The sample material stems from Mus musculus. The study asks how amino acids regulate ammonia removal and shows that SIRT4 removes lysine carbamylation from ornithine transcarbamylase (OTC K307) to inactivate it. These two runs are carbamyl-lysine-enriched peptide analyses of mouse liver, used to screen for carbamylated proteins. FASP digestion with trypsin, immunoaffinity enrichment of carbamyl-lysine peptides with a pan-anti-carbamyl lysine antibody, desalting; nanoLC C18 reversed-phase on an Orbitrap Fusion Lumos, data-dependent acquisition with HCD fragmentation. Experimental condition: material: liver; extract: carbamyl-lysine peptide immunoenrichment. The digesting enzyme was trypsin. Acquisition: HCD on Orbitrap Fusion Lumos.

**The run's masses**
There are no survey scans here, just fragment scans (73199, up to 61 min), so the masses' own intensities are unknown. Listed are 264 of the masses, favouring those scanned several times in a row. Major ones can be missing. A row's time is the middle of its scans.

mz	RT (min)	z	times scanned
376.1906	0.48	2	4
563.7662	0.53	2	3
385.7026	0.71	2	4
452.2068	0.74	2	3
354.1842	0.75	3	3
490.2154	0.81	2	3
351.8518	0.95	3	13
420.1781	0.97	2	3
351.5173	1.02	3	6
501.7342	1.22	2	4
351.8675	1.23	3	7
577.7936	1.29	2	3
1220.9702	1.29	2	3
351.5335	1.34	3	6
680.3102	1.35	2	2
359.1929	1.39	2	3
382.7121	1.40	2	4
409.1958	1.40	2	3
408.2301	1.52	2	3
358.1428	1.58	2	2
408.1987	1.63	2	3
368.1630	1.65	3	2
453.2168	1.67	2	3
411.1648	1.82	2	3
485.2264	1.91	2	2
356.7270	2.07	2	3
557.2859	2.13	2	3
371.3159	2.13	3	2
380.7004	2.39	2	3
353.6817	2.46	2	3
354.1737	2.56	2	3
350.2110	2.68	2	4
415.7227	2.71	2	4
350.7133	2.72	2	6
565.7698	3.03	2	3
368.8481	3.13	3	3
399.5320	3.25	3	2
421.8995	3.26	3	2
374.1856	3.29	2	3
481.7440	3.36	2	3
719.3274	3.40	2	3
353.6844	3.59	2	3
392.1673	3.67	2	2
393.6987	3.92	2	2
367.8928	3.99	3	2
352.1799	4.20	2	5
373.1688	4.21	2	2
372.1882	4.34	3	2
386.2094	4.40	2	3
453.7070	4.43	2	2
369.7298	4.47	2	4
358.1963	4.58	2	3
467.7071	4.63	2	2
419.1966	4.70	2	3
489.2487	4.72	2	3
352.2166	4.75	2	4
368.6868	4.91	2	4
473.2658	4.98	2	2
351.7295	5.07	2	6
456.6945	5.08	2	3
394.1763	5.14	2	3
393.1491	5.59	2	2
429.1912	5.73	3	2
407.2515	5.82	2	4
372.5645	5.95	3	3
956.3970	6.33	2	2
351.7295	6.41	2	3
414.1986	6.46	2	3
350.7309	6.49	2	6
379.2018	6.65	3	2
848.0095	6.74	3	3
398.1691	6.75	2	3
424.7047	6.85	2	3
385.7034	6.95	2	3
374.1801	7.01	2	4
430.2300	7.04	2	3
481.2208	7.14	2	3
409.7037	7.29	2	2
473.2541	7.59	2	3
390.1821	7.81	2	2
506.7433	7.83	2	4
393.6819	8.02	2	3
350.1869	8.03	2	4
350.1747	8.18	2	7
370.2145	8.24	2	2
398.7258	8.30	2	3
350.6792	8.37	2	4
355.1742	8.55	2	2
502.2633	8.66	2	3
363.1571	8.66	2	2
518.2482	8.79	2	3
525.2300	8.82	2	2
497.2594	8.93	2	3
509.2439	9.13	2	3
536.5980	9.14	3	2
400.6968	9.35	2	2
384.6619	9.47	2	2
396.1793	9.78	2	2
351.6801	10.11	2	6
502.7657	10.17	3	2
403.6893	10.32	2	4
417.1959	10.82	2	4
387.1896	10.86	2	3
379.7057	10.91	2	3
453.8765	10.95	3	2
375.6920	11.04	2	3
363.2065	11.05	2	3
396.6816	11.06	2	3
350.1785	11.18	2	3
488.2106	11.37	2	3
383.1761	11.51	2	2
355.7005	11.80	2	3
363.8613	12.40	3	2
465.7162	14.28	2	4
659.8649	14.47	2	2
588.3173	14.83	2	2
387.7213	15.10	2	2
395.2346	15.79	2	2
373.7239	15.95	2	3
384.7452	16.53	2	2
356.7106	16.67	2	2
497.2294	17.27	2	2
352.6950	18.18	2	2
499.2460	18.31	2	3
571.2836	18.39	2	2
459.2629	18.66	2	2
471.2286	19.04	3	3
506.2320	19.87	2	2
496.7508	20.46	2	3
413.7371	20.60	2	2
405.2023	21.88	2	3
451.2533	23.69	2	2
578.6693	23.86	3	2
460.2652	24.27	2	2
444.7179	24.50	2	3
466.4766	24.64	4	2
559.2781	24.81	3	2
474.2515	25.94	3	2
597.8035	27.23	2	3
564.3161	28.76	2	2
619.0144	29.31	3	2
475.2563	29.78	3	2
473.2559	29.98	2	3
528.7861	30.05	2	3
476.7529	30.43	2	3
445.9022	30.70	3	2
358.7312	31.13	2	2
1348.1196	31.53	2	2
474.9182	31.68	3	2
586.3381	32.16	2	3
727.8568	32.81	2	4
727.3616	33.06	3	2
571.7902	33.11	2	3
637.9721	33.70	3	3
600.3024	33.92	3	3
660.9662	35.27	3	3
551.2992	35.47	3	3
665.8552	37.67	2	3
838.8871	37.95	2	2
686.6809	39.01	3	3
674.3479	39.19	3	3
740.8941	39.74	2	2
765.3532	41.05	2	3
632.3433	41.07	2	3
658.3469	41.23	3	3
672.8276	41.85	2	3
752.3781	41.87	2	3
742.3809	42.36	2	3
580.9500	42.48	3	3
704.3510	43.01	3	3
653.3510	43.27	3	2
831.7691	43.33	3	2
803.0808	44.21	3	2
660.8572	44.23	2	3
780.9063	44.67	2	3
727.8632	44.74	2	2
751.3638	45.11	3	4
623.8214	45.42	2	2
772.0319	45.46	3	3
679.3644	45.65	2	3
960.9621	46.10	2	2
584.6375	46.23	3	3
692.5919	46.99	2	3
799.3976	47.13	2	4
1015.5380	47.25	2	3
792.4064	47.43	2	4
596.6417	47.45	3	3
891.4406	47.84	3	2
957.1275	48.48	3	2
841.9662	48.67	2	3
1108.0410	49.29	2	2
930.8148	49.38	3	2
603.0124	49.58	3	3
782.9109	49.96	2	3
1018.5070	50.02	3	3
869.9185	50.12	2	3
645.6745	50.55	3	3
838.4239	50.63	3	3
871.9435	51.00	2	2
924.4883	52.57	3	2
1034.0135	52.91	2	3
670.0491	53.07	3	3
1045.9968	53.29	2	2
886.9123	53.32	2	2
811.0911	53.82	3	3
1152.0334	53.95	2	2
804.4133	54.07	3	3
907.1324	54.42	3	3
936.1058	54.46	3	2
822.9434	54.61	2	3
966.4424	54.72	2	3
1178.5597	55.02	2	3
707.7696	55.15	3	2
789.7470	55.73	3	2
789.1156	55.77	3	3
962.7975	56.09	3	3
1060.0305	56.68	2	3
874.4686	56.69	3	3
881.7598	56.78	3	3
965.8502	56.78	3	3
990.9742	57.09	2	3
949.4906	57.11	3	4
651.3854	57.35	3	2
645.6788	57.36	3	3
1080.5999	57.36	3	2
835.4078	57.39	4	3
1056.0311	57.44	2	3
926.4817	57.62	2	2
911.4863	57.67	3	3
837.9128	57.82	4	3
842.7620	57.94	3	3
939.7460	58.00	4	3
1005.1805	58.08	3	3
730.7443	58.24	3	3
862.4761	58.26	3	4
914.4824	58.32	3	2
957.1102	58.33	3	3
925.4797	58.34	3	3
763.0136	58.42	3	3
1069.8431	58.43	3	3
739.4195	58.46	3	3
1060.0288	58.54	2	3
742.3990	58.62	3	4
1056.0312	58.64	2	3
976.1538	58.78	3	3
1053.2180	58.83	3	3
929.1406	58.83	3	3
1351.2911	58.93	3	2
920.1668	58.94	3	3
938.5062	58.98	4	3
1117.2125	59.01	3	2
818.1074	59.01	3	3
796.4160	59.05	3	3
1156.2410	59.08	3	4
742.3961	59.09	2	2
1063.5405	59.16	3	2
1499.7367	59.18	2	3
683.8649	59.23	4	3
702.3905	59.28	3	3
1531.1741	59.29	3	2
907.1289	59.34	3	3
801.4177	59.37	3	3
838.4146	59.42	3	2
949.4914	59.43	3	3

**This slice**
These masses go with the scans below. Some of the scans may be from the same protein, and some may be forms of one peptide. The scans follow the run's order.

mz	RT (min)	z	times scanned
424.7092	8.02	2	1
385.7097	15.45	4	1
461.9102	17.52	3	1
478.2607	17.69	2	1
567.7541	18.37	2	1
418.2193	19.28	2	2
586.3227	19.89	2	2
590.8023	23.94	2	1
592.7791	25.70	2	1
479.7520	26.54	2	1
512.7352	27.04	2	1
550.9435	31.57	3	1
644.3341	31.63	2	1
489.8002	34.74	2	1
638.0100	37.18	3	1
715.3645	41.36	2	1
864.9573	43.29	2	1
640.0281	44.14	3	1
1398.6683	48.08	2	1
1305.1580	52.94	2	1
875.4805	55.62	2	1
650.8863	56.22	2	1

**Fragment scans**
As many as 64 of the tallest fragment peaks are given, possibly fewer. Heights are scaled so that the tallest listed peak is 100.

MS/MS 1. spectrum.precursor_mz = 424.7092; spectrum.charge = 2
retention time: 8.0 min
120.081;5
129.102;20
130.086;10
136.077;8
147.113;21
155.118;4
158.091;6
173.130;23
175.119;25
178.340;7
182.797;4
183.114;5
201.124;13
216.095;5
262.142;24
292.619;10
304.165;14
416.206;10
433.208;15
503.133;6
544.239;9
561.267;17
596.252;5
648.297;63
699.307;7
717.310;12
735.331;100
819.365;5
Interpretation: LSSQEER (near certain)
From: EKC/KEOPS complex subunit Tprkb (Tprkb, Q8QZZ7)
What each peak is: 175.119 = y1 | 304.165 = y2 | 433.208 = y3 | 561.267 = y4 | 648.297 = y5 | 735.331 = y6 | 201.124 = b2 | 158.091 = y1-17 | 544.239 = y4-17 | 717.310 = y6-18 | 183.114 = b2-18 | 173.130 = a2

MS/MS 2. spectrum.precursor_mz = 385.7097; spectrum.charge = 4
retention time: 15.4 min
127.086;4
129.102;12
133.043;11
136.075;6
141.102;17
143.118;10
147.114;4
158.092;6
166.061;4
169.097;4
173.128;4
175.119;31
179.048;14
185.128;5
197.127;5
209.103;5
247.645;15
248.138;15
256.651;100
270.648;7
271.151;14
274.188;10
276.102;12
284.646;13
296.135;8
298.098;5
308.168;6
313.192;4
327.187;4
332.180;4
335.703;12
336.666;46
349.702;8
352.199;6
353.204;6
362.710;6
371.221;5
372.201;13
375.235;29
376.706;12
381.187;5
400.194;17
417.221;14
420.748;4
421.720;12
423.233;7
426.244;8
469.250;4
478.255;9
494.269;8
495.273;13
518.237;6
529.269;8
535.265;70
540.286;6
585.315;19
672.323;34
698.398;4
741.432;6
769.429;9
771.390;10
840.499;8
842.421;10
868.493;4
Interpretation: RNEK[+57.0215]IAVHC[+57.0215]TVR (likely)
From: Large ribosomal subunit protein uL5 (Rpl11, Q9CXW4), if the peptide is right
What each peak is: 175.119 = y1 | 274.188 = y2 | 375.235 = y3 | 535.265 = y4 | 672.323 = y5 | 336.666 = y5(2+) | 771.390 = y6 | 842.421 = y7 | 421.720 = y7(2+) | 478.255 = y8(2+) | 271.151 = b2 | 400.194 = b3 | 585.315 = b4 | 698.398 = b5 | 349.702 = b5(2+) | 769.429 = b6 | 868.493 = b7 | 158.092 = y1-17 | 518.237 = y4-17 | 469.250 = y8-18(2+) | 284.646 = b4-17(2+) | 376.706 = b6-17(2+) | 426.244 = b7-17(2+) | 372.201 = a3 | 741.432 = a6 | 840.499 = a7 | 185.128 = internal IA | 298.098 = internal HC[+57.0215] | 133.043 = C(cam) immonium

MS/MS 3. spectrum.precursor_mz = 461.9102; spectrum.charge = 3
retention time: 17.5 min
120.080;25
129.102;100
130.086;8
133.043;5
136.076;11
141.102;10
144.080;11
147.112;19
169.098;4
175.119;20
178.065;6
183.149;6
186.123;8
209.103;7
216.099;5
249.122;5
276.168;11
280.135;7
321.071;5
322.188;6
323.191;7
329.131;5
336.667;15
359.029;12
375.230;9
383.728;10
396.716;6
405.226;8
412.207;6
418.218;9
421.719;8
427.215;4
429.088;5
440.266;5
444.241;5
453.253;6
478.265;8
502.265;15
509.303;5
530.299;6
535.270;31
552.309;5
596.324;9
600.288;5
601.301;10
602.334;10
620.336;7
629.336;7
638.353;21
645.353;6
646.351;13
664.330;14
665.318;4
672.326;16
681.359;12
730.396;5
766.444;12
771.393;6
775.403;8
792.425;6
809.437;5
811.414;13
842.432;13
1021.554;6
Interpretation: NEK[+57.0215]IAVHC[+57.0215]TVR (likely); or [+57.0215]-NEKIAVHC[+57.0215]TVR (long shot)
From: Large ribosomal subunit protein uL5 (Rpl11, Q9CXW4), if the peptide is right
What each peak is for the leading candidate: 175.119 = y1 | 535.270 = y4 | 672.326 = y5 | 336.667 = y5(2+) | 771.393 = y6 | 842.432 = y7 | 421.719 = y7(2+) | 478.265 = y8(2+) | 216.099 = a2 | 133.043 = C(cam) immonium

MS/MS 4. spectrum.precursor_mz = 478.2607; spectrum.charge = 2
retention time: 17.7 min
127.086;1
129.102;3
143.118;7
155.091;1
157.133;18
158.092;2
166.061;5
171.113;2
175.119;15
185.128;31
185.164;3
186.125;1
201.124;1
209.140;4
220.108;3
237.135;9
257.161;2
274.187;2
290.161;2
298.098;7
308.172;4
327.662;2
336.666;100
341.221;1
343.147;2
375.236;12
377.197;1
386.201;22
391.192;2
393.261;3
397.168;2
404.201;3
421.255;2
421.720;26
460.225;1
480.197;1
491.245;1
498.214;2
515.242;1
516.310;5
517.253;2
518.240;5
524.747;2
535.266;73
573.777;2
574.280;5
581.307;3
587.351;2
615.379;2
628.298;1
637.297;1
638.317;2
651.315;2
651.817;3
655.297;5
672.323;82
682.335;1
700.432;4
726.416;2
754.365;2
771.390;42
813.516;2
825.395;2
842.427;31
Interpretation: IAVHC[+57.0215]TVR (near certain)
From: Large ribosomal subunit protein uL5 (Rpl11, Q9CXW4)
What each peak is: 175.119 = y1 | 274.187 = y2 | 375.236 = y3 | 535.266 = y4 | 672.323 = y5 | 336.666 = y5(2+) | 771.390 = y6 | 386.201 = y6(2+) | 842.427 = y7 | 421.720 = y7(2+) | 185.128 = b2 | 421.255 = b4 | 682.335 = b6 | 158.092 = y1-17 | 257.161 = y2-17 | 517.253 = y4-18 | 518.240 = y4-17 | 655.297 = y5-17 | 327.662 = y5-18(2+) | 754.365 = y6-17 | 377.197 = y6-18(2+) | 825.395 = y7-17 | 157.133 = a2 | 393.261 = a4 | 143.118 = internal AV-28 | 171.113 = internal AV | 201.124 = internal TV | 209.140 = internal VH-28 | 237.135 = internal VH | 298.098 = internal HC[+57.0215] | 308.172 = internal AVH | 397.168 = internal VHC[+57.0215] | 498.214 = internal VHC[+57.0215]T

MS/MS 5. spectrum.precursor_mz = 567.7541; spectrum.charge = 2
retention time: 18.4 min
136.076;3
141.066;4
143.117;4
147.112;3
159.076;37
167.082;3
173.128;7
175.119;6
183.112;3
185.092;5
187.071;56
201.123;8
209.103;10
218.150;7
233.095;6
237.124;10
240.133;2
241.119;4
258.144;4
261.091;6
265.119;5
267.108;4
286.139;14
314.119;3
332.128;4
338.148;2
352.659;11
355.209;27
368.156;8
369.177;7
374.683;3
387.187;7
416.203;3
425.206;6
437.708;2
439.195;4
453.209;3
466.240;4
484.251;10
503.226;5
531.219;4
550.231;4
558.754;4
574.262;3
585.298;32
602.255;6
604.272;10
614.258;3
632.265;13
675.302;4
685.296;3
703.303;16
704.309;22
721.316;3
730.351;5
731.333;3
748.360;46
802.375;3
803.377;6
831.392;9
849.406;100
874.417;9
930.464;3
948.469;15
Interpretation: EMAVHNYDR (very likely)
From: Microsomal triglyceride transfer protein large subunit (Mttp, O08601)
What each peak is: 175.119 = y1 | 453.209 = y3 | 704.309 = y5 | 352.659 = y5(2+) | 803.377 = y6 | 874.417 = y7 | 437.708 = y7(2+) | 503.226 = y8(2+) | 261.091 = b2 | 332.128 = b3 | 550.231 = y4-17 | 314.119 = b3-18 | 233.095 = a2 | 558.754 = precursor-18(2+) | 136.076 = Y immonium
Likely interfering peptide: DAVTYTEHAK, charge 2, m/z 567.78; its peaks: 147.112 = y1 | 187.071 = b2 | 218.150 = y2 | 286.139 = b3 | 355.209 = y3 | 387.187 = b4 | 484.251 = y4 | 585.298 = y5 | 748.360 = y6 | 849.406 = y7

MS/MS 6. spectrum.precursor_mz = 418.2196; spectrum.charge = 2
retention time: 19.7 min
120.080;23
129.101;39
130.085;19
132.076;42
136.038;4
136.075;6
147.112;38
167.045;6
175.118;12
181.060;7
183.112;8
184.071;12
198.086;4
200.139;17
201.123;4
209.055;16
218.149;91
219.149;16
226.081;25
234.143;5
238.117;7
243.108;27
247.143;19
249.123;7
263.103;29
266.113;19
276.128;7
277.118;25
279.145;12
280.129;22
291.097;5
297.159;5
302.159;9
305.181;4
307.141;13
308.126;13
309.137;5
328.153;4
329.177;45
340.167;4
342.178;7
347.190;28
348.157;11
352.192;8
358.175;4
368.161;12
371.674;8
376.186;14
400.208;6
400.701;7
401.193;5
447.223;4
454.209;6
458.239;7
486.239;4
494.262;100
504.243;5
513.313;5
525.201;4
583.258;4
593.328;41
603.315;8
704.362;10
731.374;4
Interpretation: NQVFEAK (near certain)
From: Glutathione S-transferase Mu 7 (Gstm7, Q80W21)
What each peak is: 147.112 = y1 | 218.149 = y2 | 347.190 = y3 | 494.262 = y4 | 593.328 = y5 | 243.108 = b2 | 342.178 = b3 | 129.101 = y1-18 | 130.085 = y1-17 | 200.139 = y2-18 | 201.123 = y2-17 | 329.177 = y3-18 | 704.362 = y6-17 | 352.192 = y6-18(2+) | 226.081 = b2-17 | 219.149 = internal VF-28 | 247.143 = internal VF | 249.123 = internal FE-28 | 277.118 = internal FE | 348.157 = internal FEA | 358.175 = internal VFE-18 | 376.186 = internal VFE | 447.223 = internal VFEA | 504.243 = internal QVFE | 120.080 = F immonium

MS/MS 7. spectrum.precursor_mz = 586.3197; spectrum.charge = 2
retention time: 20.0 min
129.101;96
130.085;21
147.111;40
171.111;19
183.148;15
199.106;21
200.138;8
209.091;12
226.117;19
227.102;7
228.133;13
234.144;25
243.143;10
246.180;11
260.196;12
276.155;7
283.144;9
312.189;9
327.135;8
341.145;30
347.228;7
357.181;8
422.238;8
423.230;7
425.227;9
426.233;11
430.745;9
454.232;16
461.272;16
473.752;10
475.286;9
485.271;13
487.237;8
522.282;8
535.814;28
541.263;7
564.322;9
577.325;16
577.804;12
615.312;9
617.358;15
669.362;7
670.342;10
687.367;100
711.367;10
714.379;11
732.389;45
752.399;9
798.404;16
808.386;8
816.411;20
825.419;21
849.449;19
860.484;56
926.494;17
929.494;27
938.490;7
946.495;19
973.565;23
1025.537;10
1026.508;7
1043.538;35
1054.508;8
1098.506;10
Interpretation: KNLEPENLSK (near certain)
From: Microsomal triglyceride transfer protein large subunit (Mttp, O08601)
What each peak is: 147.111 = y1 | 234.144 = y2 | 347.228 = y3 | 461.272 = y4 | 687.367 = y6 | 816.411 = y7 | 929.494 = y8 | 1043.538 = y9 | 243.143 = b2 | 485.271 = b4 | 711.367 = b6 | 825.419 = b7 | 938.490 = b8 | 1025.537 = b9 | 129.101 = y1-18 | 130.085 = y1-17 | 669.362 = y6-18 | 670.342 = y6-17 | 798.404 = y7-18 | 1026.508 = y9-17 | 226.117 = b2-17 | 808.386 = b7-17 | 577.804 = precursor-17(2+) | 200.138 = internal NL-28 | 209.091 = internal EP-18 | 227.102 = internal EP | 228.133 = internal NL | 341.145 = internal PEN | 454.232 = internal NLEP | 541.263 = internal PENLS
Likely interfering peptide: TPIKDAATGAVK, charge 2, m/z 586.34; its peaks: 199.106 = b2 | 246.180 = y2 | 312.189 = b3 | 475.286 = y5 | 617.358 = y7 | 732.389 = y8 | 860.484 = y9 | 926.494 = b10 | 973.565 = y10

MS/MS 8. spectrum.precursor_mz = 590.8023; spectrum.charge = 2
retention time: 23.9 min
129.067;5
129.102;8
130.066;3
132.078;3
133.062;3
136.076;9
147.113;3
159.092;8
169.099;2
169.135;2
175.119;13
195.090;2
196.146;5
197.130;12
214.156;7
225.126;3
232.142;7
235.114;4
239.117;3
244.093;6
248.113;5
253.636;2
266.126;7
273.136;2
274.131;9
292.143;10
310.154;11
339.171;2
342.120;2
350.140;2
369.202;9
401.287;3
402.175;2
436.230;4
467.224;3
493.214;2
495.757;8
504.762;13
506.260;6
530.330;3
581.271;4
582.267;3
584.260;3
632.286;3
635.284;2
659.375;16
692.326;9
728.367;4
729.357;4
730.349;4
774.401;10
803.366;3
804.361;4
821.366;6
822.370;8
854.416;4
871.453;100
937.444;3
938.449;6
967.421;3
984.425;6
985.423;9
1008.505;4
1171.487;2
Interpretation: ATHPDEELLR (near certain)
From: Microsomal triglyceride transfer protein large subunit (Mttp, O08601)
What each peak is: 175.119 = y1 | 401.287 = y3 | 530.330 = y4 | 659.375 = y5 | 774.401 = y6 | 871.453 = y7 | 436.230 = y7(2+) | 1008.505 = y8 | 504.762 = y8(2+) | 310.154 = b3 | 495.757 = y8-18(2+) | 292.143 = b3-18 | 584.260 = internal PDEEL

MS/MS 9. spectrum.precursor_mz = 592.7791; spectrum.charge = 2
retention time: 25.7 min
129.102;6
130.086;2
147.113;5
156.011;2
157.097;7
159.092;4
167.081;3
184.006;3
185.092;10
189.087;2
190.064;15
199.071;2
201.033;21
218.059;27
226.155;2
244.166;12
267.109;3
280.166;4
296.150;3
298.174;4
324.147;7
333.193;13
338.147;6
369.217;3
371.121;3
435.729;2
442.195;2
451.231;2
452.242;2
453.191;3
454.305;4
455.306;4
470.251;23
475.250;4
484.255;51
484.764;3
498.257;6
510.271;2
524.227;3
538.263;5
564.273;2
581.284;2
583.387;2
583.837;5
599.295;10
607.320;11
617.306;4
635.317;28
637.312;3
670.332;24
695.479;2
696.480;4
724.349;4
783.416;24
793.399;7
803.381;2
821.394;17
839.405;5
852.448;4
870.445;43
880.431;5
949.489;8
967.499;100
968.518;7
Interpretation: GC[+57.0215]PSLAEHWK (near certain)
From: Microsomal triglyceride transfer protein large subunit (Mttp, O08601)
What each peak is: 147.113 = y1 | 333.193 = y2 | 470.251 = y3 | 599.295 = y4 | 670.332 = y5 | 783.416 = y6 | 870.445 = y7 | 435.729 = y7(2+) | 967.499 = y8 | 484.255 = y8(2+) | 564.273 = y9(2+) | 218.059 = b2 | 129.102 = y1-18 | 130.086 = y1-17 | 452.242 = y3-18 | 581.284 = y4-18 | 949.489 = y8-18 | 475.250 = y8-18(2+) | 190.064 = a2 | 157.097 = internal PS-28 | 167.081 = internal PS-18 | 185.092 = internal PS | 267.109 = internal EH | 280.166 = internal PSL-18 | 296.150 = internal HW-28 | 298.174 = internal PSL | 324.147 = internal HW | 338.147 = internal AEH | 369.217 = internal PSLA | 451.231 = internal LAEH | 453.191 = internal EHW | 498.257 = internal PSLAE | 524.227 = internal AEHW | 635.317 = internal PSLAEH | 159.092 = W immonium

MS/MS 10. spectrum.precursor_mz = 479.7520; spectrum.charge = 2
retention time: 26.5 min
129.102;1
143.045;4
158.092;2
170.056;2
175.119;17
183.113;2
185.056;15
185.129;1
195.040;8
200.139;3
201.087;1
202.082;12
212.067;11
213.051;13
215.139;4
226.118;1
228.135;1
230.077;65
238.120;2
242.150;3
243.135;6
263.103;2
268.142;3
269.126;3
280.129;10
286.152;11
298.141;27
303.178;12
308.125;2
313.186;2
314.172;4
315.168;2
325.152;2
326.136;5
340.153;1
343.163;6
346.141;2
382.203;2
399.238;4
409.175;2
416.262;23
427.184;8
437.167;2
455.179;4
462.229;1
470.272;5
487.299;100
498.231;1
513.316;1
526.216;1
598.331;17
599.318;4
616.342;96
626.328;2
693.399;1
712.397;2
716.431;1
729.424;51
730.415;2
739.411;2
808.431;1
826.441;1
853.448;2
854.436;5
Interpretation: DNLEALQR (near certain)
From: Microsomal triglyceride transfer protein large subunit (Mttp, O08601)
What each peak is: 175.119 = y1 | 303.178 = y2 | 416.262 = y3 | 487.299 = y4 | 616.342 = y5 | 729.424 = y6 | 230.077 = b2 | 343.163 = b3 | 158.092 = y1-17 | 286.152 = y2-17 | 399.238 = y3-17 | 470.272 = y4-17 | 598.331 = y5-18 | 599.318 = y5-17 | 712.397 = y6-17 | 826.441 = y7-17 | 212.067 = b2-18 | 213.051 = b2-17 | 325.152 = b3-18 | 326.136 = b3-17 | 455.179 = b4-17 | 526.216 = b5-17 | 202.082 = a2 | 315.168 = a3 | 185.129 = internal AL | 200.139 = internal NL-28 | 201.087 = internal EA | 215.139 = internal LE-28 | 228.135 = internal NL | 242.150 = internal LQ | 243.135 = internal LE | 313.186 = internal ALQ | 314.172 = internal LEA

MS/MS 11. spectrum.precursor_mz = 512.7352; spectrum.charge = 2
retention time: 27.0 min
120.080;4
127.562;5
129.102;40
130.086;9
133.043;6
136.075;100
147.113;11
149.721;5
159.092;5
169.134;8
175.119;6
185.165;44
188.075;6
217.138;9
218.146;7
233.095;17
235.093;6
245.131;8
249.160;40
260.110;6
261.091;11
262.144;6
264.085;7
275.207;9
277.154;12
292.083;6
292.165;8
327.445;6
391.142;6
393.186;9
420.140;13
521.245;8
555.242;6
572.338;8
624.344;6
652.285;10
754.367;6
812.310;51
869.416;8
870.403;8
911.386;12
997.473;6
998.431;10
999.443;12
Interpretation: LVC[+57.0215]MQMDK (near certain)
From: Microsomal triglyceride transfer protein large subunit (Mttp, O08601)
What each peak is: 147.113 = y1 | 262.144 = y2 | 393.186 = y3 | 521.245 = y4 | 652.285 = y5 | 812.310 = y6 | 911.386 = y7 | 129.102 = y1-18 | 130.086 = y1-17 | 185.165 = a2 | 420.140 = internal C[+57.0215]MQ | 133.043 = C(cam) immonium

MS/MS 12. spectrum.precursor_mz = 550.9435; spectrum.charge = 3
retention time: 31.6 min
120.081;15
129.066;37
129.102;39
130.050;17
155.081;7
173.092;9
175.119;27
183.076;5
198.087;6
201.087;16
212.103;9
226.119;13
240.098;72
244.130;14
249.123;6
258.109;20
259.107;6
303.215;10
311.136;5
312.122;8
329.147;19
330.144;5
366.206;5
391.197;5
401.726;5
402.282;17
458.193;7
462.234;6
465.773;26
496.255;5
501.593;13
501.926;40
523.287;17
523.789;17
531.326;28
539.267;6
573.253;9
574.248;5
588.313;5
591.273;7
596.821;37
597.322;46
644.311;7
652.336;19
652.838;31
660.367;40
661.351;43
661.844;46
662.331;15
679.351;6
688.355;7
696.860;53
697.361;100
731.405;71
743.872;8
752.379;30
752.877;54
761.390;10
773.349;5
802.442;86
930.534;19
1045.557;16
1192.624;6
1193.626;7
Interpretation: [+43.0058]-SQAEFDKAAEEVKR (likely)
From: Acyl-CoA-binding protein (Dbi, P31786), if the peptide is right
What each peak is: 175.119 = y1 | 303.215 = y2 | 402.282 = y3 | 531.326 = y4 | 660.367 = y5 | 731.405 = y6 | 366.206 = y6(2+) | 802.442 = y7 | 401.726 = y7(2+) | 930.534 = y8 | 465.773 = y8(2+) | 1045.557 = y9 | 523.287 = y9(2+) | 1192.624 = y10 | 596.821 = y10(2+) | 696.860 = y12(2+) | 259.107 = b2 | 330.144 = b3 | 588.313 = y10-17(2+) | 652.336 = y11-18(2+) | 752.379 = y13-17(2+) | 173.092 = internal AE-28 | 183.076 = internal AE-18 | 201.087 = internal AE | 244.130 = internal DK | 311.136 = internal QAE-18 | 329.147 = internal QAE | 391.197 = internal FDK | 462.234 = internal FDKA | 120.081 = F immonium | 523.789 = y9(2+) 13C | 597.322 = y10(2+) 13C | 752.877 = y13-17(2+) 13C | 1193.626 = y10 13C

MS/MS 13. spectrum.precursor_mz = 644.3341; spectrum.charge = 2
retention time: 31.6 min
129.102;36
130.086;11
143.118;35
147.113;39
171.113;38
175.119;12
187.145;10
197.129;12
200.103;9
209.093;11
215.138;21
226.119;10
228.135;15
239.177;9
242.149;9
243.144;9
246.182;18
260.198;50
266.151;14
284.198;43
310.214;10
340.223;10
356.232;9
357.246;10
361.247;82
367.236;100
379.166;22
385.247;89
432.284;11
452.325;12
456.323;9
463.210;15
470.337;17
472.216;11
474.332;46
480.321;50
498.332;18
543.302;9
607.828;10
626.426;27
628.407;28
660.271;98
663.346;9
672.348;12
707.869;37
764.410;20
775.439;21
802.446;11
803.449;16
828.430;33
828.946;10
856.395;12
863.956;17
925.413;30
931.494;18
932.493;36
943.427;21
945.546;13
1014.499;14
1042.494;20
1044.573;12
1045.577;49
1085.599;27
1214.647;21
Interpretation: unassigned

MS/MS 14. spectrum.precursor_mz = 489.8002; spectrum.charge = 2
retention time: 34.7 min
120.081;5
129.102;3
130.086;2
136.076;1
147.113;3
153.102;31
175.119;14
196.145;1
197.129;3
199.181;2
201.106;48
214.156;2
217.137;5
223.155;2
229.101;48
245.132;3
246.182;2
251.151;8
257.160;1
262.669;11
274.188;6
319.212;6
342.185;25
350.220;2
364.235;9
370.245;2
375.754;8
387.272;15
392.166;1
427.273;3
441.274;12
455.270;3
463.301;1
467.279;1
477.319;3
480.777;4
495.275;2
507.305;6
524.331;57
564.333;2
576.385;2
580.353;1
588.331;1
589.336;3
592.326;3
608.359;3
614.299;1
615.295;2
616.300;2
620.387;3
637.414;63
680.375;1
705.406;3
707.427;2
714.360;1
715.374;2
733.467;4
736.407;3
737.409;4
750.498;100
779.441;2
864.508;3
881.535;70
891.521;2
Interpretation: PMLLHLVR (near certain)
From: Microsomal triglyceride transfer protein large subunit (Mttp, O08601)
What each peak is: 175.119 = y1 | 274.188 = y2 | 387.272 = y3 | 524.331 = y4 | 262.669 = y4(2+) | 637.414 = y5 | 319.212 = y5(2+) | 750.498 = y6 | 375.754 = y6(2+) | 881.535 = y7 | 441.274 = y7(2+) | 229.101 = b2 | 342.185 = b3 | 455.270 = b4 | 592.326 = b5 | 705.406 = b6 | 257.160 = y2-17 | 370.245 = y3-17 | 507.305 = y4-17 | 620.387 = y5-17 | 733.467 = y6-17 | 864.508 = y7-17 | 201.106 = a2 | 427.273 = a4 | 564.333 = a5 | 217.137 = internal ML-28 | 223.155 = internal LH-28 | 245.132 = internal ML | 251.151 = internal LH | 350.220 = internal HLV | 364.235 = internal LLH | 463.301 = internal LHLV | 477.319 = internal LLHL | 495.275 = internal MLLH

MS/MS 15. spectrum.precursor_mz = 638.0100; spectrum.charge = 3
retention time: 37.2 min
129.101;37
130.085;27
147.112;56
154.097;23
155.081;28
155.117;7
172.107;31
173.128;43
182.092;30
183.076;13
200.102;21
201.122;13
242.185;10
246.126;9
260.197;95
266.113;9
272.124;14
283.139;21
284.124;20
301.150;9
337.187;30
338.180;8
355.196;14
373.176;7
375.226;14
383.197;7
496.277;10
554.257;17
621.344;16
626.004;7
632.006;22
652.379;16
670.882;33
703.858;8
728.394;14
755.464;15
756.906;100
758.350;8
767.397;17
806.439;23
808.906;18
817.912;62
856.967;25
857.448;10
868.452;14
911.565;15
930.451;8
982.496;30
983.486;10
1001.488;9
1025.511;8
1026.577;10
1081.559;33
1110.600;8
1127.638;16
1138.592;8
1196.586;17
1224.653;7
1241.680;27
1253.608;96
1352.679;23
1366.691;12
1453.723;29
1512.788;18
Interpretation: QATVGDVNTDRPGLLDLK (near certain)
From: Acyl-CoA-binding protein (Dbi, P31786)
What each peak is: 147.112 = y1 | 260.197 = y2 | 375.226 = y3 | 755.464 = y7 | 911.565 = y8 | 1026.577 = y9 | 1127.638 = y10 | 1241.680 = y11 | 621.344 = y11(2+) | 670.882 = y12(2+) | 728.394 = y13(2+) | 1512.788 = y14 | 756.906 = y14(2+) | 806.439 = y15(2+) | 856.967 = y16(2+) | 200.102 = b2 | 301.150 = b3 | 129.101 = y1-18 | 130.085 = y1-17 | 242.185 = y2-18 | 1110.600 = y10-17 | 1224.653 = y11-17 | 182.092 = b2-18 | 183.076 = b2-17 | 283.139 = b3-18 | 284.124 = b3-17 | 383.197 = b4-17 | 554.257 = b6-18 | 703.858 = b14-18(2+) | 817.912 = b16-18(2+) | 172.107 = a2 | 632.006 = precursor-18(3+) | 155.081 = internal PG | 173.128 = internal TV-28 | 201.122 = internal TV | 272.124 = internal VGD | 496.277 = internal PGLLD

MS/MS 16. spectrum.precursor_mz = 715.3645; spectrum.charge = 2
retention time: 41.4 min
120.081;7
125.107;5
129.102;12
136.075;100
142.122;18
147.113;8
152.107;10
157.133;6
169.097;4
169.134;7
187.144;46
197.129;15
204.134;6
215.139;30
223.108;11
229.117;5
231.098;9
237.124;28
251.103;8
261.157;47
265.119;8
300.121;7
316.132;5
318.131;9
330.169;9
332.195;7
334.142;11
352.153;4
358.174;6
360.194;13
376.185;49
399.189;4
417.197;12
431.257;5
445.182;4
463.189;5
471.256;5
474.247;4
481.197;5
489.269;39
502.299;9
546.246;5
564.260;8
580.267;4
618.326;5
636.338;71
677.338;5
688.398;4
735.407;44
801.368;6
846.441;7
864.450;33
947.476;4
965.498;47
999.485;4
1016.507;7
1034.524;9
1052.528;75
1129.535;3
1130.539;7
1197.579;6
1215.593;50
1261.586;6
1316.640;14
Interpretation: LTYSTEVFLDGGK (near certain)
From: Microsomal triglyceride transfer protein large subunit (Mttp, O08601)
What each peak is: 147.113 = y1 | 204.134 = y2 | 261.157 = y3 | 376.185 = y4 | 489.269 = y5 | 636.338 = y6 | 735.407 = y7 | 864.450 = y8 | 965.498 = y9 | 1052.528 = y10 | 1215.593 = y11 | 1316.640 = y12 | 215.139 = b2 | 129.102 = y1-18 | 358.174 = y4-18 | 471.256 = y5-18 | 618.326 = y6-18 | 846.441 = y8-18 | 474.247 = y9-18(2+) | 1034.524 = y10-18 | 1197.579 = y11-18 | 197.129 = b2-18 | 360.194 = b3-18 | 187.144 = a2 | 223.108 = internal YS-28 | 229.117 = internal EV | 231.098 = internal TE | 237.124 = internal TY-28 | 251.103 = internal YS | 265.119 = internal TY | 300.121 = internal STE-18 | 318.131 = internal STE | 330.169 = internal TEV | 334.142 = internal TYS-18 | 352.153 = internal TYS | 417.197 = internal STEV | 481.197 = internal YSTE | 120.081 = F immonium | 136.075 = Y immonium

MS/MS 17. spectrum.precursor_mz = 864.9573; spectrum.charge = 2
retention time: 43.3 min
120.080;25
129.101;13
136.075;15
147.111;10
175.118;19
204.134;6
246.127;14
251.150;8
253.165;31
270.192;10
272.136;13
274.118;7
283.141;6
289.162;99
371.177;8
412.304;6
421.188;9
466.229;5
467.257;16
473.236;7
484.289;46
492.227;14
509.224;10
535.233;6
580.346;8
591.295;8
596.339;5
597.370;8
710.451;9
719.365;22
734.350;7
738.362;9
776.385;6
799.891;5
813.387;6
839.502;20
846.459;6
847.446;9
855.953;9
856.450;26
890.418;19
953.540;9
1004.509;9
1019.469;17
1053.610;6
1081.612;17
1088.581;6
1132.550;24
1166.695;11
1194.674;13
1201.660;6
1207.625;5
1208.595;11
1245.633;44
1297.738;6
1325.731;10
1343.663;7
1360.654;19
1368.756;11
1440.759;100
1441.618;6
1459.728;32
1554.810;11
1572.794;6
Interpretation: IRVDILENQLMDNR (near certain)
From: Glutathione S-transferase Mu 7 (Gstm7, Q80W21)
What each peak is: 175.118 = y1 | 289.162 = y2 | 535.233 = y4 | 776.385 = y6 | 890.418 = y7 | 1019.469 = y8 | 1132.550 = y9 | 1245.633 = y10 | 1360.654 = y11 | 1459.728 = y12 | 270.192 = b2 | 484.289 = b4 | 597.370 = b5 | 710.451 = b6 | 839.502 = b7 | 953.540 = b8 | 1081.612 = b9 | 1194.674 = b10 | 1325.731 = b11 | 1440.759 = b12 | 1554.810 = b13 | 272.136 = y2-17 | 799.891 = y13-17(2+) | 253.165 = b2-17 | 467.257 = b4-17 | 580.346 = b5-17 | 1053.610 = a9 | 1166.695 = a10 | 1297.738 = a11 | 855.953 = precursor-18(2+) | 856.450 = precursor-17(2+)

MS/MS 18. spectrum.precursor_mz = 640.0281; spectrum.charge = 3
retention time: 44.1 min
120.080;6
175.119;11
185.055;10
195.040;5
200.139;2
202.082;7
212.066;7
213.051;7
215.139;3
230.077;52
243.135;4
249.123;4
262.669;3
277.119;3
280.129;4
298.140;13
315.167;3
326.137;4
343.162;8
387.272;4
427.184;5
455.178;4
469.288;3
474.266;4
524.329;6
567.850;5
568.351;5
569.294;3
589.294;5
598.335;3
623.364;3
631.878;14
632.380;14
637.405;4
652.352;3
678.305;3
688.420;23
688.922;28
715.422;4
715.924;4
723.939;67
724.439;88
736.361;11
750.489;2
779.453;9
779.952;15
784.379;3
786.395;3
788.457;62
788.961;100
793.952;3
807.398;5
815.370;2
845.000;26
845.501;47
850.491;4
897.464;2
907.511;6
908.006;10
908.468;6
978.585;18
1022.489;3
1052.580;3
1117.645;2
Against scan 14, this peptide measures about 939.48 Da heavier. Recurring here: scan 14's y1, y3, y4, y4(2+), y5 and y6.
Interpretation: DNLEALQRPMLLHLVR (near certain)
From: Microsomal triglyceride transfer protein large subunit (Mttp, O08601)
What each peak is: 175.119 = y1 | 387.272 = y3 | 524.329 = y4 | 262.669 = y4(2+) | 637.405 = y5 | 750.489 = y6 | 978.585 = y8 | 567.850 = y9(2+) | 631.878 = y10(2+) | 688.420 = y11(2+) | 723.939 = y12(2+) | 788.457 = y13(2+) | 845.000 = y14(2+) | 230.077 = b2 | 343.162 = b3 | 784.379 = b7 | 623.364 = y10-17(2+) | 715.422 = y12-17(2+) | 779.453 = y13-18(2+) | 779.952 = y13-17(2+) | 212.066 = b2-18 | 213.051 = b2-17 | 326.137 = b3-17 | 455.178 = b4-17 | 202.082 = a2 | 315.167 = a3 | 215.139 = internal LE-28 | 243.135 = internal LE | 469.288 = internal ALQR | 568.351 = y9(2+) 13C | 632.380 = y10(2+) 13C | 688.922 = y11(2+) 13C | 715.924 = y12-17(2+) 13C | 724.439 = y12(2+) 13C | 788.961 = y13(2+) 13C | 845.501 = y14(2+) 13C

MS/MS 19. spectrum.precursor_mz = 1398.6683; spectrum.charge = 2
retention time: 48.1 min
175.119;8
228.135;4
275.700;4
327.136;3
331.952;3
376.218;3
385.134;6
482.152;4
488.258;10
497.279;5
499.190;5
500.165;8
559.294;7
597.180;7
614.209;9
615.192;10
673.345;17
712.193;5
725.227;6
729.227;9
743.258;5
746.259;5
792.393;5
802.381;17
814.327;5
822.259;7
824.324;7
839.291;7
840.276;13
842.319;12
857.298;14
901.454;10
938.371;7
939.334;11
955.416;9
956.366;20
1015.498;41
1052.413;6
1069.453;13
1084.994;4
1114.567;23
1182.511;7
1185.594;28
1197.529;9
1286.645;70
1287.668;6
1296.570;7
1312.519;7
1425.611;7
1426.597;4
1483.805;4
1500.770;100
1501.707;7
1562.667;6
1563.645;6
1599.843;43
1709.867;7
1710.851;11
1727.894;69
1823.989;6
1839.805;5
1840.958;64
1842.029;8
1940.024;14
Interpretation: NPDGDDDQVIQVTITAVNVENAGQQR (near certain)
From: Microsomal triglyceride transfer protein large subunit (Mttp, O08601)
What each peak is: 175.119 = y1 | 488.258 = y4 | 559.294 = y5 | 673.345 = y6 | 802.381 = y7 | 901.454 = y8 | 1015.498 = y9 | 1114.567 = y10 | 1185.594 = y11 | 1286.645 = y12 | 1500.770 = y14 | 1599.843 = y15 | 1727.894 = y16 | 1840.958 = y17 | 1940.024 = y18 | 327.136 = b3 | 614.209 = b6 | 729.227 = b7 | 857.298 = b8 | 956.366 = b9 | 1069.453 = b10 | 1296.570 = b12 | 1709.867 = y16-18 | 1710.851 = y16-17 | 1823.989 = y17-17 | 482.152 = b5-17 | 597.180 = b6-17 | 712.193 = b7-17 | 839.291 = b8-18 | 840.276 = b8-17 | 939.334 = b9-17 | 1052.413 = b10-17 | 228.135 = internal QV | 385.134 = internal PDGD | 500.165 = internal PDGDD | 615.192 = internal PDGDDD

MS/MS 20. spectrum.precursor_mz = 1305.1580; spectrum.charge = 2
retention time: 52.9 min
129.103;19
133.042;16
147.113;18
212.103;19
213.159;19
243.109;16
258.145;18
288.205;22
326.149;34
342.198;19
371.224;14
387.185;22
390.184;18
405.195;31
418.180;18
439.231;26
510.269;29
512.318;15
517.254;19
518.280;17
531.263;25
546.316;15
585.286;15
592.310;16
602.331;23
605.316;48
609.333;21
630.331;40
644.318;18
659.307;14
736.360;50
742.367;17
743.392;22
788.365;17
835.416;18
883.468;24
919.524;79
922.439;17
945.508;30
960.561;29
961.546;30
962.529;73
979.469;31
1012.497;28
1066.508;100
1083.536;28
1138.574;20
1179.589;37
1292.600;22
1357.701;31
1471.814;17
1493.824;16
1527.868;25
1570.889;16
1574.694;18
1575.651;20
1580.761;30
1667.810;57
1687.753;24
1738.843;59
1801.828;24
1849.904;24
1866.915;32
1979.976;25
Interpretation: IVC[+57.0215]SGLLQASSSNLISGSVMSIEEK (near certain)
From: Prenylcysteine oxidase 1 (Pcyox1, Q9CQF9)
What each peak is: 147.113 = y1 | 405.195 = y3 | 518.280 = y4 | 605.316 = y5 | 736.360 = y6 | 835.416 = y7 | 922.439 = y8 | 979.469 = y9 | 1066.508 = y10 | 1179.589 = y11 | 1580.761 = y15 | 1667.810 = y16 | 1738.843 = y17 | 1866.915 = y18 | 1979.976 = y19 | 213.159 = b2 | 517.254 = b5 | 630.331 = b6 | 129.103 = y1-18 | 258.145 = y2-18 | 387.185 = y3-18 | 1849.904 = y18-17 | 1012.497 = b10-17 | 602.331 = a6 | 133.042 = C(cam) immonium

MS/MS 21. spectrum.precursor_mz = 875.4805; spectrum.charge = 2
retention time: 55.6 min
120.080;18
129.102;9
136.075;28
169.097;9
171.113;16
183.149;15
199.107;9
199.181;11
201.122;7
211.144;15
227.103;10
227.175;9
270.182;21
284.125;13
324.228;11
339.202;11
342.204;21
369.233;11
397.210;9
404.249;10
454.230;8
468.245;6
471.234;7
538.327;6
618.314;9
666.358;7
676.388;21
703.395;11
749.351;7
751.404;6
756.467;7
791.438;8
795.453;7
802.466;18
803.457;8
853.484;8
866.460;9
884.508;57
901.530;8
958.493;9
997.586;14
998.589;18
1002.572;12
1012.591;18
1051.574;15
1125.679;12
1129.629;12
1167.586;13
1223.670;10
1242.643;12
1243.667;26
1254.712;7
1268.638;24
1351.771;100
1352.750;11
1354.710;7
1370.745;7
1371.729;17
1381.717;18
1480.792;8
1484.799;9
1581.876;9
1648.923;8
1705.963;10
Interpretation: VAVVITSDVTVDASFVK (very likely)
From: Microsomal triglyceride transfer protein large subunit (Mttp, O08601)
What each peak is: 866.460 = y8 | 1167.586 = y11 | 1268.638 = y12 | 1381.717 = y13 | 1480.792 = y14 | 171.113 = b2 | 270.182 = b3 | 884.508 = b9 | 129.102 = y1-18 | 120.080 = F immonium
Likely interfering peptide: SVFHFMGTSTFSEYTVVADISVAK, charge 3, m/z 875.10; its peaks: 404.249 = y4 | 471.234 = b4 | 703.395 = y7 | 802.466 = y8 | 901.530 = y9

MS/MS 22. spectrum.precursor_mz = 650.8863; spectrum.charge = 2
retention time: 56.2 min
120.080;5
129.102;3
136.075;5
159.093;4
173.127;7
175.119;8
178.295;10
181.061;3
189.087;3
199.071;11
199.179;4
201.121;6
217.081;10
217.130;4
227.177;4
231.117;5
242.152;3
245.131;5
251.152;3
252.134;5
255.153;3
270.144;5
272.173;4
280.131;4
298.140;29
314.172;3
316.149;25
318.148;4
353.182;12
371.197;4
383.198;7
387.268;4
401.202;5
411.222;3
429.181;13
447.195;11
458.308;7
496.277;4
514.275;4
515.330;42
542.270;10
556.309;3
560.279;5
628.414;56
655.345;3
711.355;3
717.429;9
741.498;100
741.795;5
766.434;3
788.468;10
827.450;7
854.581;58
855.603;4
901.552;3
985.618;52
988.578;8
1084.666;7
Interpretation: ESVMIIIGALVR (near certain)
From: Microsomal triglyceride transfer protein large subunit (Mttp, O08601)
What each peak is: 175.119 = y1 | 387.268 = y3 | 458.308 = y4 | 515.330 = y5 | 628.414 = y6 | 741.498 = y7 | 854.581 = y8 | 985.618 = y9 | 217.081 = b2 | 316.149 = b3 | 447.195 = b4 | 560.279 = b5 | 199.071 = b2-18 | 298.140 = b3-18 | 429.181 = b4-18 | 542.270 = b5-18 | 655.345 = b6-18 | 189.087 = a2 | 199.179 = internal II-28 | 227.177 = internal II | 231.117 = internal VM | 242.152 = internal IGA | 245.131 = internal MI | 318.148 = internal SVM

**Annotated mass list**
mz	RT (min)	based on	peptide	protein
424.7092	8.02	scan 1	LSSQEER	Tprkb
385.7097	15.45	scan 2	RNEK[+57.0215]IAVHC[+57.0215]TVR (uncertain)	Rpl11, if the peptide is right
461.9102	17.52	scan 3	NEK[+57.0215]IAVHC[+57.0215]TVR (uncertain)	Rpl11, if the peptide is right
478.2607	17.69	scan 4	IAVHC[+57.0215]TVR	Rpl11
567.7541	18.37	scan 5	EMAVHNYDR	Mttp
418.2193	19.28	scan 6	NQVFEAK	Gstm7
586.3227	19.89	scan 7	KNLEPENLSK	Mttp
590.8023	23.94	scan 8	ATHPDEELLR	Mttp
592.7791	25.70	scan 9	GC[+57.0215]PSLAEHWK	Mttp
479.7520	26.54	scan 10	DNLEALQR	Mttp
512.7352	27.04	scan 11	LVC[+57.0215]MQMDK	Mttp
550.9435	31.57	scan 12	[+43.0058]-SQAEFDKAAEEVKR (uncertain)	Dbi, if the peptide is right
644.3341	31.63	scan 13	unknown	-
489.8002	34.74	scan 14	PMLLHLVR	Mttp
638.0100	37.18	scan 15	QATVGDVNTDRPGLLDLK	Dbi
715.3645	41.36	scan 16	LTYSTEVFLDGGK	Mttp
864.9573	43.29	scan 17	IRVDILENQLMDNR	Gstm7
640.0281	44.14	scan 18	DNLEALQRPMLLHLVR	Mttp
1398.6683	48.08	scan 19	NPDGDDDQVIQVTITAVNVENAGQQR	Mttp
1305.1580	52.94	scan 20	IVC[+57.0215]SGLLQASSSNLISGSVMSIEEK	Pcyox1
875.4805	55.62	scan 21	VAVVITSDVTVDASFVK	Mttp
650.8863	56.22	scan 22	ESVMIIIGALVR	Mttp

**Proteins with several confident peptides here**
- Scans 5, 7, 8, 9, 10, 11, 14, 16, 18, 19, 21 and 22: 12 peptides of Microsomal triglyceride transfer protein large subunit (Mttp, O08601). These scans cover residues 36-48, 71-96, 114-129, 300-309, 313-322, 400-409, 426-437, 598-606, 781-797 and 824-831 of its 894 residues.
- Scans 6 and 17: 2 peptides of Glutathione S-transferase Mu 7 (Gstm7, Q80W21). These scans cover residues 95-108 and 167-173 of its 218 residues.